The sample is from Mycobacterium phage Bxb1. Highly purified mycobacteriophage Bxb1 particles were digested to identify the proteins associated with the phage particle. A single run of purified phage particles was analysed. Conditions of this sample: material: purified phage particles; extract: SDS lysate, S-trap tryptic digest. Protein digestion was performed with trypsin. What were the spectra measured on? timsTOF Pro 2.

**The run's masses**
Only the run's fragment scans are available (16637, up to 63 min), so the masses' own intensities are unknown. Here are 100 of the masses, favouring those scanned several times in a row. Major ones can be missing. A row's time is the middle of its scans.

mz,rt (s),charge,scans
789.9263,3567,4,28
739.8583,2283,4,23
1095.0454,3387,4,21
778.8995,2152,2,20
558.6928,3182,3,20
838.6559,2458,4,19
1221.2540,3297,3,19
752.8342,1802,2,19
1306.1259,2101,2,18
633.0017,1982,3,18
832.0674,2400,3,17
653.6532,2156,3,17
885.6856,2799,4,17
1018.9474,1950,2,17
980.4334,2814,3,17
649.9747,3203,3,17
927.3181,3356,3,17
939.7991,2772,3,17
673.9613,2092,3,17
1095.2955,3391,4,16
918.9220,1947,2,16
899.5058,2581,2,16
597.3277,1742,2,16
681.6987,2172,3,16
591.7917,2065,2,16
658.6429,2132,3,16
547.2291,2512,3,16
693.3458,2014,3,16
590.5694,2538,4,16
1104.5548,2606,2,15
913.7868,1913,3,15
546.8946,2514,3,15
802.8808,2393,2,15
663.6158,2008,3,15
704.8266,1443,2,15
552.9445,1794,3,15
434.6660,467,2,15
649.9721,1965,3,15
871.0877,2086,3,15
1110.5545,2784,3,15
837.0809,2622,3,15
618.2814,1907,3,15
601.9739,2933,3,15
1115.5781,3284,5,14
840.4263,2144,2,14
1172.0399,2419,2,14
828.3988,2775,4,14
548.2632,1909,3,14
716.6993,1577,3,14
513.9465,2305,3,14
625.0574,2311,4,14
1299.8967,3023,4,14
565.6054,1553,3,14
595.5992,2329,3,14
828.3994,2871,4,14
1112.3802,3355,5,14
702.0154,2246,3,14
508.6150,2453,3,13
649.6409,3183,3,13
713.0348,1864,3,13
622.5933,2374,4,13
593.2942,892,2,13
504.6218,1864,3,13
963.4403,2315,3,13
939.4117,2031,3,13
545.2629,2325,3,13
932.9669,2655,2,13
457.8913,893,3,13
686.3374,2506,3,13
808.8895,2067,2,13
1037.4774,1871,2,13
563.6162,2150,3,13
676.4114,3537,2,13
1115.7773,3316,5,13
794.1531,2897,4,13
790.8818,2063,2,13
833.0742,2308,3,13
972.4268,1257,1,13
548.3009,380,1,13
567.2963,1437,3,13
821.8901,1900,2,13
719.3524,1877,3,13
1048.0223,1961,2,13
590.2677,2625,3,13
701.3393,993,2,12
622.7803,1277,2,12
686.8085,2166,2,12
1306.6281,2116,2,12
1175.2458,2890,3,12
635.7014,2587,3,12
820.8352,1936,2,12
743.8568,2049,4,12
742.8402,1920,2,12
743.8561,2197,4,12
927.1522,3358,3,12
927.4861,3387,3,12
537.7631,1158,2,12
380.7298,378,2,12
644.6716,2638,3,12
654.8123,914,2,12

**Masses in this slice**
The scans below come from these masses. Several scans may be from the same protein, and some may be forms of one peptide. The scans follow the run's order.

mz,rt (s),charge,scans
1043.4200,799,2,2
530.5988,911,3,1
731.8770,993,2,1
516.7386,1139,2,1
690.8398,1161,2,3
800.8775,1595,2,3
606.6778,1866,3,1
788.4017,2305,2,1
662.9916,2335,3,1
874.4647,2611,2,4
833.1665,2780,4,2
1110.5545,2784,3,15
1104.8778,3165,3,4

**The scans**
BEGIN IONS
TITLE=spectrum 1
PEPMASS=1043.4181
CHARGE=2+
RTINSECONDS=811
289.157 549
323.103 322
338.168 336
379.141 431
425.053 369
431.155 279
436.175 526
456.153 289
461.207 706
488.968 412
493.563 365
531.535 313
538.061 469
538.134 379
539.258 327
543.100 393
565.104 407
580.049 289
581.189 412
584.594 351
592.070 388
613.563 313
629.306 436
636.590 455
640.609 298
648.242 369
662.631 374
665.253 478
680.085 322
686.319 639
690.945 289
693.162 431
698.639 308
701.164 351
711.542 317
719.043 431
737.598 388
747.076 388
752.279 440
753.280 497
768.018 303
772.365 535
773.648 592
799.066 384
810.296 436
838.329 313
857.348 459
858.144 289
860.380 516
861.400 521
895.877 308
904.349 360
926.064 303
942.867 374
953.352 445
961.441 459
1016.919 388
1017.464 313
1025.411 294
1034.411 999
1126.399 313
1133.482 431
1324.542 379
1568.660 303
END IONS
Sequence: not identified

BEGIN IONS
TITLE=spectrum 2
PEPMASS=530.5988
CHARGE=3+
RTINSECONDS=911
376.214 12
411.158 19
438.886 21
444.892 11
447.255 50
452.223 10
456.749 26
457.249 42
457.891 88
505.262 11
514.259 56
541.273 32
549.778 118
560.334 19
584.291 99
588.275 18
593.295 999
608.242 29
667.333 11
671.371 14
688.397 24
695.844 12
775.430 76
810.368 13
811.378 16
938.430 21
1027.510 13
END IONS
Sequence: unassigned

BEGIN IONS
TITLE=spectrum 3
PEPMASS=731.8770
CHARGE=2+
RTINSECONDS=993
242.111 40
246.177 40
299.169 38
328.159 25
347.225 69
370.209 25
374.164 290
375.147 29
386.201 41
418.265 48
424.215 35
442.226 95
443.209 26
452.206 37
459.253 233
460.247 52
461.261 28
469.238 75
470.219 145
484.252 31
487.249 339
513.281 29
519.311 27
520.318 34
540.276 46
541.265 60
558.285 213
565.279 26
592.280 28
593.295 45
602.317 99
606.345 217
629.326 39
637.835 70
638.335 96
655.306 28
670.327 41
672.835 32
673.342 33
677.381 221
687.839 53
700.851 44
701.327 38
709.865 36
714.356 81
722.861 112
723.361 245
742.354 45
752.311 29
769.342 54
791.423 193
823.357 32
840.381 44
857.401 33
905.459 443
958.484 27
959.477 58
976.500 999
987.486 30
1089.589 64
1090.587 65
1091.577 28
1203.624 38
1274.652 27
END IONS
Sequence: TSANIANNASTATVK (confidence 0.75)
Assignments:
  242.11 b3-H2O
  246.18 y2
  299.17 internal-ANI
  347.23 y3
  370.21 internal-ANIA
  374.16 b4
  386.20 internal-SANI
  418.27 y4
  459.25 a5
  469.24 b5-H2O
  470.22 b5-NH3
  487.25 b5
  519.31 y5
  540.28 b6-H2O
  541.27 b6-NH3
  558.29 b6
  602.32 y12^2
  606.35 y6
  629.33 y13-NH3^2
  637.84 y13^2
  638.34 y13^2+i
  655.31 b7-NH3
  672.84 y14-NH3^2
  673.34 y14-NH3^2+i
  677.38 y7
  722.86 precursor-H2O^2
  723.36 precursor-NH3^2
  769.34 b8-NH3
  791.42 y8
  840.38 b9-NH3
  857.40 b9
  905.46 y9
  958.48 y10-H2O
  959.48 y10-NH3
  976.50 y10
  1089.59 y11
  1090.59 y11+i
  1203.62 y12
  1274.65 y13

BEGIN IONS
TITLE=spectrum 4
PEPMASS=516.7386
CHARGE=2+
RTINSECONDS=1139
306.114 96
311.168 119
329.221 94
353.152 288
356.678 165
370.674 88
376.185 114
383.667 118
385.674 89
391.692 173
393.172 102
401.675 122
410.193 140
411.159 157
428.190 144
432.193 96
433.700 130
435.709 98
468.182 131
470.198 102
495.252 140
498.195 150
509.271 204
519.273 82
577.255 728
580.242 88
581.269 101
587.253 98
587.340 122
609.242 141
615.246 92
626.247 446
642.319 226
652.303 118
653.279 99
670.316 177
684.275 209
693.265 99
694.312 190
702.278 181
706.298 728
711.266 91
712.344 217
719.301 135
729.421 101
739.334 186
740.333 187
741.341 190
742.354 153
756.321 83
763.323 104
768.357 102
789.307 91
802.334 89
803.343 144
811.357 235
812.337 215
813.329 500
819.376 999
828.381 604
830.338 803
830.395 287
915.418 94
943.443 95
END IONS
Sequence: not identified

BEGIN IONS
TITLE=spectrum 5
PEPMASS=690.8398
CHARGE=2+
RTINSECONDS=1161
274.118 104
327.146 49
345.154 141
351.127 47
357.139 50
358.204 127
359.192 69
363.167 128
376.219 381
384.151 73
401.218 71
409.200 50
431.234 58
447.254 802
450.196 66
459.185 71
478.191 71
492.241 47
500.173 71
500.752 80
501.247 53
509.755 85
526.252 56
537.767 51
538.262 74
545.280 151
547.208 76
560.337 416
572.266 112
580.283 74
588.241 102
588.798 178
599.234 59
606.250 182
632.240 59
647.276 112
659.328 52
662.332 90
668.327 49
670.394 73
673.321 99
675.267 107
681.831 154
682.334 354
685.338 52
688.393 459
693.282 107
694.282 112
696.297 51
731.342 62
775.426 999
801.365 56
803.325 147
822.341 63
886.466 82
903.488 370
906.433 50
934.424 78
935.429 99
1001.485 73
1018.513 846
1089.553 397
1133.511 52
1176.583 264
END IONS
Sequence: GFSADQSQIAQTK (confidence 0.75)
Assignments:
  274.12 b3-H2O
  345.15 b4-H2O
  358.20 y3-H2O
  359.19 y3-NH3
  363.17 b4
  376.22 y3
  447.25 y4
  450.20 a5
  459.19 internal-DQSQ
  478.19 b5
  500.75 y9-H2O^2
  501.25 y9-NH3^2
  509.76 y9^2
  545.28 y10^2
  560.34 y5
  580.28 y11-NH3^2
  588.24 b6-H2O
  588.80 y11^2
  606.25 b6
  662.33 y12^2
  670.39 y6-H2O
  675.27 b7-H2O
  681.83 precursor-H2O^2
  682.33 precursor-NH3^2
  688.39 y6
  693.28 b7
  775.43 y7
  803.33 b8-H2O
  886.47 y8-NH3
  903.49 y8
  906.43 a9
  934.42 b9
  1001.49 y9-NH3
  1018.51 y9
  1089.55 y10
  1133.51 b11
  1176.58 y11

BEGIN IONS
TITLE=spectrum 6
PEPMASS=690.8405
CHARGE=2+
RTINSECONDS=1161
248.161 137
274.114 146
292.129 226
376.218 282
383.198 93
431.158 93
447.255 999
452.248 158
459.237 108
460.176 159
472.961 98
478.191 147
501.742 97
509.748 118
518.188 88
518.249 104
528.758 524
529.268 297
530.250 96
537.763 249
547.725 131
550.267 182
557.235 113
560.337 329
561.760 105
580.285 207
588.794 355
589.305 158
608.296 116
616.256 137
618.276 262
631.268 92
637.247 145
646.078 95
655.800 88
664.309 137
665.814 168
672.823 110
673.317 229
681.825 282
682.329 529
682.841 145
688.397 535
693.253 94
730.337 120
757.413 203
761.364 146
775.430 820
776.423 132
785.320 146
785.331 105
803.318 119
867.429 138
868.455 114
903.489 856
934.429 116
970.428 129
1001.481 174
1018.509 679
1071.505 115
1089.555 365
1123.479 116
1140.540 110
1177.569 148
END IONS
Sequence: GFSADQSQIAQTK (confidence 0.75)
Assignments:
  248.16 y2
  274.11 b3-H2O
  292.13 b3
  376.22 y3
  447.26 y4
  452.25 y8^2
  460.18 b5-H2O
  478.19 b5
  560.34 y5
  580.29 y11-NH3^2
  588.79 y11^2
  682.33 precursor-NH3^2
  688.40 y6
  757.41 y7-H2O
  775.43 y7
  903.49 y8
  934.43 b9
  1001.48 y9-NH3
  1018.51 y9
  1089.56 y10

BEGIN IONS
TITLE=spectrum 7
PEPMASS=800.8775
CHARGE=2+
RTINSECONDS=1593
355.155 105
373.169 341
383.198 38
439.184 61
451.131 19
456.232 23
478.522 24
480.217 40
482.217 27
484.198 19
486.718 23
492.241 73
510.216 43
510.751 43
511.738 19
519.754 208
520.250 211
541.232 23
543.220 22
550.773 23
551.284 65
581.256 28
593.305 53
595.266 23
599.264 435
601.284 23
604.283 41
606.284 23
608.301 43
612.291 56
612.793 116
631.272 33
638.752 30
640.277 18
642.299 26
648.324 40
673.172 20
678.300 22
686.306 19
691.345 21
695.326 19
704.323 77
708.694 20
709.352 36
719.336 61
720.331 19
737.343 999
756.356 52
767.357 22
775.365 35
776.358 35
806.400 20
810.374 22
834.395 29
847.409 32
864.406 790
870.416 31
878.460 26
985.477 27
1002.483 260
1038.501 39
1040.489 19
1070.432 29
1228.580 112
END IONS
Sequence: PGEAPVGEPPAPEPDAA (confidence 0.90)
Assignments:
  373.17 y4
  484.20 y5-H2O
  492.24 internal-PPAPE
  510.22 internal-PEPDA
  551.28 b6
  581.26 y6-H2O
  599.26 y6
  608.30 b7
  709.35 a8
  719.34 b8-H2O
  737.34 b8
  767.36 y8
  806.40 a9
  834.40 b9
  864.41 y9
  1002.48 b11
  1228.58 b13

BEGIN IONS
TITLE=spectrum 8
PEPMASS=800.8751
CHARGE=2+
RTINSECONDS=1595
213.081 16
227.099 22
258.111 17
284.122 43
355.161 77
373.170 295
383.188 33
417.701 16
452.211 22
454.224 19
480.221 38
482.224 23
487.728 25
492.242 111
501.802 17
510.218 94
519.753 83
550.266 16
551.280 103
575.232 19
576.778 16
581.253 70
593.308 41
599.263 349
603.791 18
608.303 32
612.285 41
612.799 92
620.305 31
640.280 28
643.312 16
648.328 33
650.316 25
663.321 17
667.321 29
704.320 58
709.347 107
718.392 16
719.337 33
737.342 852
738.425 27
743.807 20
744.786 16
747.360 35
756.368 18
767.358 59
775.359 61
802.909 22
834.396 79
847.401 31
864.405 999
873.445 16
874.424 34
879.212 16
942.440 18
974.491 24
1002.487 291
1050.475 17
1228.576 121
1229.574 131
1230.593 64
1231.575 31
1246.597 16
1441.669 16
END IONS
Same precursor as scan 7 and at about the same time. Shared peaks include that scan's b8, b9, b11, b13, y4, y6, y8 and y9.
Sequence: PGEAPVGEPPAPEPDAA (confidence 0.99)
Assignments:
  258.11 y3-H2O
  284.12 b3
  355.16 b4
  373.17 y4
  383.19 internal-PVGE
  452.21 b5
  492.24 internal-PPAPE
  510.22 internal-PEPDA
  551.28 b6
  581.25 y6-H2O
  599.26 y6
  608.30 b7
  709.35 a8
  719.34 b8-H2O
  737.34 b8
  767.36 y8
  834.40 b9
  864.41 y9
  974.49 a11
  1002.49 b11
  1050.48 y11
  1228.58 b13
  1229.57 b13+i
  1246.60 y13

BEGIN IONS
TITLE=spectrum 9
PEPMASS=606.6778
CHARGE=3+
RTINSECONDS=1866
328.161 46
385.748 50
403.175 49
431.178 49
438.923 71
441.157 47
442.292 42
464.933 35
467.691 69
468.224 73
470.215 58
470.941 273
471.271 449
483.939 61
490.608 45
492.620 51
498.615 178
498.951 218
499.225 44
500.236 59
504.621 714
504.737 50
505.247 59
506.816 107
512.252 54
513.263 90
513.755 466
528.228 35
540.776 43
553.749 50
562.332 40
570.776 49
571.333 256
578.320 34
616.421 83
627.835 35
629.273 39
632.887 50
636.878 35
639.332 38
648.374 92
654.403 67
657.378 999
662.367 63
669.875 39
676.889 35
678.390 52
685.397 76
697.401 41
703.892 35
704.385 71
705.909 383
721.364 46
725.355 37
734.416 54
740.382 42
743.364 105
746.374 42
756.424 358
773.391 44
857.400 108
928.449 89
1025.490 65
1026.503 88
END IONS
Sequence: unknown

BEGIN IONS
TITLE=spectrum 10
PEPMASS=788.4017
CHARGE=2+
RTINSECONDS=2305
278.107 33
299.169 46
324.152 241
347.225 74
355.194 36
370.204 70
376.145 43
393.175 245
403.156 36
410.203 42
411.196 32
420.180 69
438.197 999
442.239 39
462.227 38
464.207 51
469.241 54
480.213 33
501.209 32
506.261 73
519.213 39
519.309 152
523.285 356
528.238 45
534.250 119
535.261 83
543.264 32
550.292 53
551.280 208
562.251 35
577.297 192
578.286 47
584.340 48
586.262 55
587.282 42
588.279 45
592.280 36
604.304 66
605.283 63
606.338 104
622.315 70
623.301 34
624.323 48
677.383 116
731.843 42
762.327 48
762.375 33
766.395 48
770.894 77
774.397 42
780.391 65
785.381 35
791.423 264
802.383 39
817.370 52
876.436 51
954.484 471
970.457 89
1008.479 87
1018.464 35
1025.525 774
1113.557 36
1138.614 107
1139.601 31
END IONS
Sequence: no reliable match

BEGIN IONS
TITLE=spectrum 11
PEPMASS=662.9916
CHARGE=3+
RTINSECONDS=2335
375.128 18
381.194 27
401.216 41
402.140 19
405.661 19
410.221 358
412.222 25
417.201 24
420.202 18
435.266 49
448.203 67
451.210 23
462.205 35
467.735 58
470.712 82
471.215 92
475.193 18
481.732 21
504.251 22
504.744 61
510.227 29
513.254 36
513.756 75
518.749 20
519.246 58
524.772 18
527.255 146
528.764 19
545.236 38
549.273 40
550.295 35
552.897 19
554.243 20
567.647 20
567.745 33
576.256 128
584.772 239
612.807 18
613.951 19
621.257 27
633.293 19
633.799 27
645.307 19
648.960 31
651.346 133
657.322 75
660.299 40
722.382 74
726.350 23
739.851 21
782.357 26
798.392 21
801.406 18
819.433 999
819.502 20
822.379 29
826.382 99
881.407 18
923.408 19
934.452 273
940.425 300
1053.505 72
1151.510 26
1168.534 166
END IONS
Sequence: GTGPHVNYNIDPATDFLR (confidence 0.99)
Assignments:
  401.22 y7-H2O^2
  410.22 y7^2
  435.27 y3
  462.21 b9-NH3^2
  467.74 y8^2
  470.71 b9^2
  471.22 b9^2+i
  518.75 b10-NH3^2
  527.26 b10^2
  549.27 b6
  550.30 y4
  576.26 b11-NH3^2
  584.77 b11^2
  633.29 b12^2
  633.80 b12^2+i
  645.31 b7-H2O
  651.35 y5
  657.32 precursor-NH3^3
  660.30 b13-NH3^2
  722.38 y6
  819.43 y7
  826.38 b8
  923.41 b9-NH3
  934.45 y8
  940.43 b9
  1053.51 b10
  1151.51 b11-NH3
  1168.53 b11

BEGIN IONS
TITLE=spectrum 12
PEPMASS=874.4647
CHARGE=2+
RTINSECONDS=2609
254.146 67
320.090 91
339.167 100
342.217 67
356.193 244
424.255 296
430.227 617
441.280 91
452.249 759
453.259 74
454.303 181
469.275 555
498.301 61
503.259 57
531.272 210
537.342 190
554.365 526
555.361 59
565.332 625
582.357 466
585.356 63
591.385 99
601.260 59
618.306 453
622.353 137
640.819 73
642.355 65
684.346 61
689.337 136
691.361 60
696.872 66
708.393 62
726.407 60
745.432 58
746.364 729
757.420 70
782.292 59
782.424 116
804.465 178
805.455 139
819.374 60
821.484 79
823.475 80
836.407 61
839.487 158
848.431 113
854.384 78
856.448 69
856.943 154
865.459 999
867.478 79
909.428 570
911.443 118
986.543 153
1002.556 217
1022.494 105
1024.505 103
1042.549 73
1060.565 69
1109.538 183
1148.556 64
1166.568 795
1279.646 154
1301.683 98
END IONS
Sequence: QGLGLIGSLYGASTPEGK (confidence 0.99)
Assignments:
  339.17 b4-NH3
  356.19 b4
  430.23 y4
  441.28 a5
  452.25 b5-NH3
  469.28 b5
  531.27 y5
  554.37 a6
  565.33 b6-NH3
  582.36 b6
  618.31 y6
  622.35 b7-NH3
  689.34 y7
  696.87 y14^2
  708.39 b8-H2O
  726.41 b8
  746.36 y8
  821.48 b9-H2O
  839.49 b9
  865.46 precursor-H2O^2
  909.43 y9
  1002.56 b10
  1022.49 y10
  1042.55 b11-NH3
  1109.54 y11
  1148.56 y12-H2O
  1166.57 y12
  1279.65 y13
  1301.68 b14-NH3

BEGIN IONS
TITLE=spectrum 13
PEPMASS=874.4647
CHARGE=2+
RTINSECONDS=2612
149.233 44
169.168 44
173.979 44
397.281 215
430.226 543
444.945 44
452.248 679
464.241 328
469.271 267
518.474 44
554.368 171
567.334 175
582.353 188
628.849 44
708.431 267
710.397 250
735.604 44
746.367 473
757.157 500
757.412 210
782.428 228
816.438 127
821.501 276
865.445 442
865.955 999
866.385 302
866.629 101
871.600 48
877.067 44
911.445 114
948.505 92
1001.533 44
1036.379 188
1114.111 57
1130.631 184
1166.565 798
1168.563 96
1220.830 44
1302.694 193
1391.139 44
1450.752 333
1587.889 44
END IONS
The same precursor as scan 12 and at about the same time. The peaks in common include that scan's b5, b6, y4, y8 and y12.
Sequence: QGLGLIGSLYGASTPEGK (confidence 0.55)
Assignments:
  397.28 internal-LGLI
  430.23 y4
  452.25 b5-NH3
  469.27 b5
  582.35 b6
  746.37 y8
  821.50 b9-H2O
  865.45 precursor-H2O^2
  865.96 precursor-NH3^2
  1130.63 b12
  1166.57 y12

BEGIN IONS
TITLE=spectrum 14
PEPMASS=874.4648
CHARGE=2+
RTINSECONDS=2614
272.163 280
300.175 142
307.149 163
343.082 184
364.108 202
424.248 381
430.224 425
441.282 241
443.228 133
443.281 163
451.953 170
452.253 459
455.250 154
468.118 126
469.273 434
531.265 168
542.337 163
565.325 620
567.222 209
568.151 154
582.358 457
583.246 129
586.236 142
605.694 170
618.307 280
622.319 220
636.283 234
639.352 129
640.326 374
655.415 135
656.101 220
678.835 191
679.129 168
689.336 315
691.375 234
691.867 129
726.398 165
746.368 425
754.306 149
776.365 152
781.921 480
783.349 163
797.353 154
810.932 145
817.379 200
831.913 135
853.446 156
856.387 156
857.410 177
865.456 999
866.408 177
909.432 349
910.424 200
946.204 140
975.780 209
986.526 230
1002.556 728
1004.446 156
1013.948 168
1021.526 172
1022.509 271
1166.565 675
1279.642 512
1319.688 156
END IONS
Sequence: no peptide assigned

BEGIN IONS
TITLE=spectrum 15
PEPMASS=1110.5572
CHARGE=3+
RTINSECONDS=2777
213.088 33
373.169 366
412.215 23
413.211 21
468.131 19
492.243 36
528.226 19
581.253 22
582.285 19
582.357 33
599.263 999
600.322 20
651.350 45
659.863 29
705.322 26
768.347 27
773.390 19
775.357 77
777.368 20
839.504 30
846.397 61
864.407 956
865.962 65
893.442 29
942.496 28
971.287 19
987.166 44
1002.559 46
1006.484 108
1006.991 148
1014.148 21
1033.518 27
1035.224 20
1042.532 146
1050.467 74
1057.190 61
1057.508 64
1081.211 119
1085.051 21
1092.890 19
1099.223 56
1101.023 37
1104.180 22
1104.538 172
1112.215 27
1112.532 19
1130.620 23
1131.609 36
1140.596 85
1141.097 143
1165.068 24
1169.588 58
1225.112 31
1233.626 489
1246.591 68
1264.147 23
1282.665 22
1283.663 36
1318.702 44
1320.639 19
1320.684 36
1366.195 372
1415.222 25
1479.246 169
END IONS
Relative to scan 12, this peptide measures about 1581.73 Da heavier. Shared peaks include that scan's b6, b9 and b10.
Sequence: QGLGLIGSLYGASTPEGKPGEAPVGEPPAPEPDAA (confidence 0.90)
Assignments:
  213.09 internal-PD
  373.17 y4
  412.22 internal-PEGK
  492.24 internal-PPAPE
  581.25 y6-H2O
  582.36 b6
  599.26 y6
  839.50 b9
  846.40 y9-H2O
  864.41 y9
  893.44 y19^2
  942.50 b20^2
  1002.56 b10
  1006.48 y21^2
  1006.99 y21^2+i
  1033.52 b22-H2O^2
  1042.53 b22^2
  1050.47 y11
  1104.54 precursor-H2O^3
  1130.62 b12
  1140.60 b24^2
  1141.10 b24^2+i
  1225.11 b26-NH3^2
  1233.63 b26^2
  1246.59 y13
  1318.70 b14
  1366.20 b29^2
  1479.25 b31^2

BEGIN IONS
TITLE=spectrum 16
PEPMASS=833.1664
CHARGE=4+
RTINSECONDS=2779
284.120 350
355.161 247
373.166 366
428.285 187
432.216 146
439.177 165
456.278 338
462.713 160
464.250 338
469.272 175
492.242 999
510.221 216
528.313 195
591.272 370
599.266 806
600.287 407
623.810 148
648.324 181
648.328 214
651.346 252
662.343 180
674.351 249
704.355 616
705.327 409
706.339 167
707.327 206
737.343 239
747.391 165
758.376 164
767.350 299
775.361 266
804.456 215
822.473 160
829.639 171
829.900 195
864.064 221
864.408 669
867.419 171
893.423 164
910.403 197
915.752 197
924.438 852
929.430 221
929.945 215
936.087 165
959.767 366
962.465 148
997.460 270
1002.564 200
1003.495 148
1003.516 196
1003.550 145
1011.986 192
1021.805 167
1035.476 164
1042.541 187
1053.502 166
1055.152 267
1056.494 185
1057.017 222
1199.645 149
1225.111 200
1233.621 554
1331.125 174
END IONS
Same neutral mass as scan 15, in a different charge state and at about the same time. Shared peaks include scan 15's b10, b22^2, b26^2, y4, y6, y9 and y19^2.
Sequence: QGLGLIGSLYGASTPEGKPGEAPVGEPPAPEPDAA (confidence 0.90)
Assignments:
  284.12 internal-PEG
  355.16 y4-H2O
  373.17 y4
  439.18 internal-PEPD
  469.27 b5
  492.24 internal-PPAPE
  510.22 internal-PEPDA
  599.27 y6
  767.35 y8
  822.47 b9-NH3
  864.41 y9
  893.42 y19^2
  997.46 y21-H2O^2
  1002.56 b10
  1042.54 b22^2
  1057.02 y22^2
  1199.65 b13-H2O
  1225.11 b26-NH3^2
  1233.62 b26^2

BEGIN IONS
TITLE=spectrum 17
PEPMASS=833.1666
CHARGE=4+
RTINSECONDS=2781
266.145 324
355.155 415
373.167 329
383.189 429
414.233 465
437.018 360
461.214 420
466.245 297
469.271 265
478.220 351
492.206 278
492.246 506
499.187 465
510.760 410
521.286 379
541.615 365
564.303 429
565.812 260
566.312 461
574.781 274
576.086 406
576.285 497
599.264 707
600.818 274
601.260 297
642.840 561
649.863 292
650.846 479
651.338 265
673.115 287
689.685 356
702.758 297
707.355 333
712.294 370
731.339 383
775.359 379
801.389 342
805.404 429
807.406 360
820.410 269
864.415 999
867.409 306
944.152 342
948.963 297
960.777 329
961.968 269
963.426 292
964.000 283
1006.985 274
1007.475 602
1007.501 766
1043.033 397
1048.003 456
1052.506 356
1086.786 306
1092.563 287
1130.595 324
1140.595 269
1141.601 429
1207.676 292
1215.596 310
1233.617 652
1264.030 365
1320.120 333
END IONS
Same precursor as scan 16 and at about the same time. Recurring here: that scan's b5, b26^2, y4, y6 and y9.
Sequence: QGLGLIGSLYGASTPEGKPGEAPVGEPPAPEPDAA (confidence 0.60)
Assignments:
  355.16 y4-H2O
  373.17 y4
  469.27 b5
  599.26 y6
  864.42 y9
  948.96 y20-H2O^2
  1048.00 y22-H2O^2
  1130.60 b12
  1140.60 b24^2
  1233.62 b26^2

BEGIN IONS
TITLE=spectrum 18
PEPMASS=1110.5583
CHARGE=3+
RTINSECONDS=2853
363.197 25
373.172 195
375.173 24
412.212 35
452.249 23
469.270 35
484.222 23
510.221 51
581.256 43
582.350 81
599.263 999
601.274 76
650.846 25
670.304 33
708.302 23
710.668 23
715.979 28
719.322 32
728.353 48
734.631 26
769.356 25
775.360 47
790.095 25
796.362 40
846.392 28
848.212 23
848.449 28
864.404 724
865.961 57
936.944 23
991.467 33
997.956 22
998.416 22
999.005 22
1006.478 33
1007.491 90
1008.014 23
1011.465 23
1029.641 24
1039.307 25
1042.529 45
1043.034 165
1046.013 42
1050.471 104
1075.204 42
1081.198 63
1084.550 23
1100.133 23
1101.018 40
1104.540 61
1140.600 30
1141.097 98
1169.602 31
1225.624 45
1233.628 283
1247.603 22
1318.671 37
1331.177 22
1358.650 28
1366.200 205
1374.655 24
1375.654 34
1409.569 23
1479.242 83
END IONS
Same precursor as scan 15. Recurring here: that scan's b26^2, b29^2, b31^2, y4, y6, y9, y11 and y21^2.
Sequence: QGLGLIGSLYGASTPEGKPGEAPVGEPPAPEPDAA (confidence 0.90)
Assignments:
  373.17 y4
  452.25 b5-NH3
  469.27 b5
  510.22 internal-PEPDA
  581.26 y6-H2O
  582.35 b6
  599.26 y6
  670.30 y7
  846.39 y9-H2O
  864.40 y9
  997.96 y21-NH3^2
  1006.48 y21^2
  1042.53 b22^2
  1050.47 y11
  1104.54 precursor-H2O^3
  1140.60 b24^2
  1233.63 b26^2
  1366.20 b29^2
  1374.66 y29^2
  1479.24 b31^2

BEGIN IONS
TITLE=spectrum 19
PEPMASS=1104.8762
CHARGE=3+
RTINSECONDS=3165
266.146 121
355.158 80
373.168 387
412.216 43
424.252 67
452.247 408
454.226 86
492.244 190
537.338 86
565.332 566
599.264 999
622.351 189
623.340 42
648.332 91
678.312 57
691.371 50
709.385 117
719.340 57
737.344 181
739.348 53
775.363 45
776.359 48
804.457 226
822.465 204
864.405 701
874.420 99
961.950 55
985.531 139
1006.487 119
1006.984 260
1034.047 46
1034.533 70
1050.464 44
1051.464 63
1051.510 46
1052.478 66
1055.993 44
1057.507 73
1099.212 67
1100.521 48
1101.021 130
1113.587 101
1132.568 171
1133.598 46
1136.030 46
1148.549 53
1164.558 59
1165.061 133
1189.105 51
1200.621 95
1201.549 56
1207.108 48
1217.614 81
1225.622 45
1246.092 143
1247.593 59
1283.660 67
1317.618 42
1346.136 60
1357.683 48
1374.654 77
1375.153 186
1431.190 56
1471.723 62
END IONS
Compared with scan 16, the neutral mass is about 17.03 Da lighter. The peaks in common include scan 16's y4, y6 and y9. Shifted by that mass: scan 16's b5 to 452.25, b10 to 985.53.
Sequence: [-17.0265]-QGLGLIGSLYGASTPEGKPGEAPVGEPPAPEPDAA (confidence 0.90)
Assignments:
  355.16 y4-H2O
  373.17 y4
  412.22 internal-PEGK
  424.25 a5
  452.25 b5
  492.24 internal-PPAPE
  537.34 a6
  565.33 b6
  599.26 y6
  622.35 b7
  691.37 b8-H2O
  709.39 b8
  804.46 b9-H2O
  822.47 b9
  864.41 y9
  985.53 b10
  1006.49 y21^2
  1006.98 y21^2+i
  1050.46 y11
  1099.21 precursor-NH3^3
  1100.52 y23^2
  1113.59 b12
  1136.03 y24^2
  1164.56 y25^2
  1165.06 y25^2+i
  1200.62 b13
  1246.09 y26^2
  1283.66 b14-H2O
  1317.62 y14
  1346.14 y28^2
  1357.68 b29^2
  1374.65 y29^2
  1375.15 y29^2+i
  1431.19 y30^2

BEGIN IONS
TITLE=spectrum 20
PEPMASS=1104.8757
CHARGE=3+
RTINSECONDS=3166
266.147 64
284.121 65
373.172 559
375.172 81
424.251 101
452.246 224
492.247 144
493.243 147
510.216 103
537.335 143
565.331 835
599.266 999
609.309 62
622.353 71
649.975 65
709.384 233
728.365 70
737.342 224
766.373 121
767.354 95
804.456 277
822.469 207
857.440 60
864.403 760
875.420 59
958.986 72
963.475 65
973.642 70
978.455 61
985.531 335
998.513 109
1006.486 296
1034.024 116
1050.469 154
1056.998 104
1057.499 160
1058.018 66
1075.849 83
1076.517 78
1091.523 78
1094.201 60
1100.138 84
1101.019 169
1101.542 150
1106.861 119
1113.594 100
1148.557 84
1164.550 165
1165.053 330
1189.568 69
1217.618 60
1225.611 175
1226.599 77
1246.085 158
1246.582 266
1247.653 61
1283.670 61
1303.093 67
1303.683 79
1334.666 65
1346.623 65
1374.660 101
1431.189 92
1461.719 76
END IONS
The same precursor as scan 19 and at about the same time. The peaks in common include that scan's y6, y9, y11, y21^2, y25^2, y26^2, y29^2 and y30^2.
Sequence: [-17.0265]-QGLGLIGSLYGASTPEGKPGEAPVGEPPAPEPDAA (confidence 0.90)
Assignments:
  266.15 internal-PPA
  284.12 internal-PEG
  373.17 y4
  424.25 a5
  452.25 b5
  492.25 internal-PPAPE
  510.22 internal-PEPDA
  537.34 a6
  565.33 b6
  599.27 y6
  622.35 b7
  709.38 b8
  767.35 y8
  804.46 b9-H2O
  822.47 b9
  864.40 y9
  985.53 b10
  998.51 b21^2
  1006.49 y21^2
  1034.02 b22^2
  1050.47 y11
  1057.00 y22^2
  1057.50 y22^2+i
  1091.52 y23-H2O^2
  1113.59 b12
  1164.55 y25^2
  1165.05 y25^2+i
  1246.09 y26^2
  1246.58 y13
  1283.67 b14-H2O
  1374.66 y29^2
  1431.19 y30^2
  1461.72 b31-H2O^2

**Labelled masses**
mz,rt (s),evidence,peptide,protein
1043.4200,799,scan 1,unassigned,-
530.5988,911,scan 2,unassigned,-
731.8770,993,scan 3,TSANIANNASTATVK (uncertain),-
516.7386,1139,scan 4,unassigned,-
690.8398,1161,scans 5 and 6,GFSADQSQIAQTK (uncertain),-
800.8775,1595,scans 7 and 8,PGEAPVGEPPAPEPDAA,Portal protein (Q9B0B0)
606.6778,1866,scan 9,unassigned,-
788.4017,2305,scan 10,unassigned,-
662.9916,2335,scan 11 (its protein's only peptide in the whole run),GTGPHVNYNIDPATDFLR,Lysin B (Q9B0B2) (rests on one peptide)
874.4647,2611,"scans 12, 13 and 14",QGLGLIGSLYGASTPEGK,Portal protein (Q9B0B0)
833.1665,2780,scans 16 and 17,QGLGLIGSLYGASTPEGKPGEAPVGEPPAPEPDAA,Portal protein (Q9B0B0)
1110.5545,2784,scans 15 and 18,QGLGLIGSLYGASTPEGKPGEAPVGEPPAPEPDAA,Portal protein (Q9B0B0)
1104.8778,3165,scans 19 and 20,[-17.0265]-QGLGLIGSLYGASTPEGKPGEAPVGEPPAPEPDAA,Portal protein (Q9B0B0)

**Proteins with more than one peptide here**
- Scans 7, 8, 12, 15, 16, 18, 19 and 20: 3 peptides of Portal protein (11, Q9B0B0). These scans cover residues 454-488 of its 488 residues. Scans 13 and 17 may belong here too.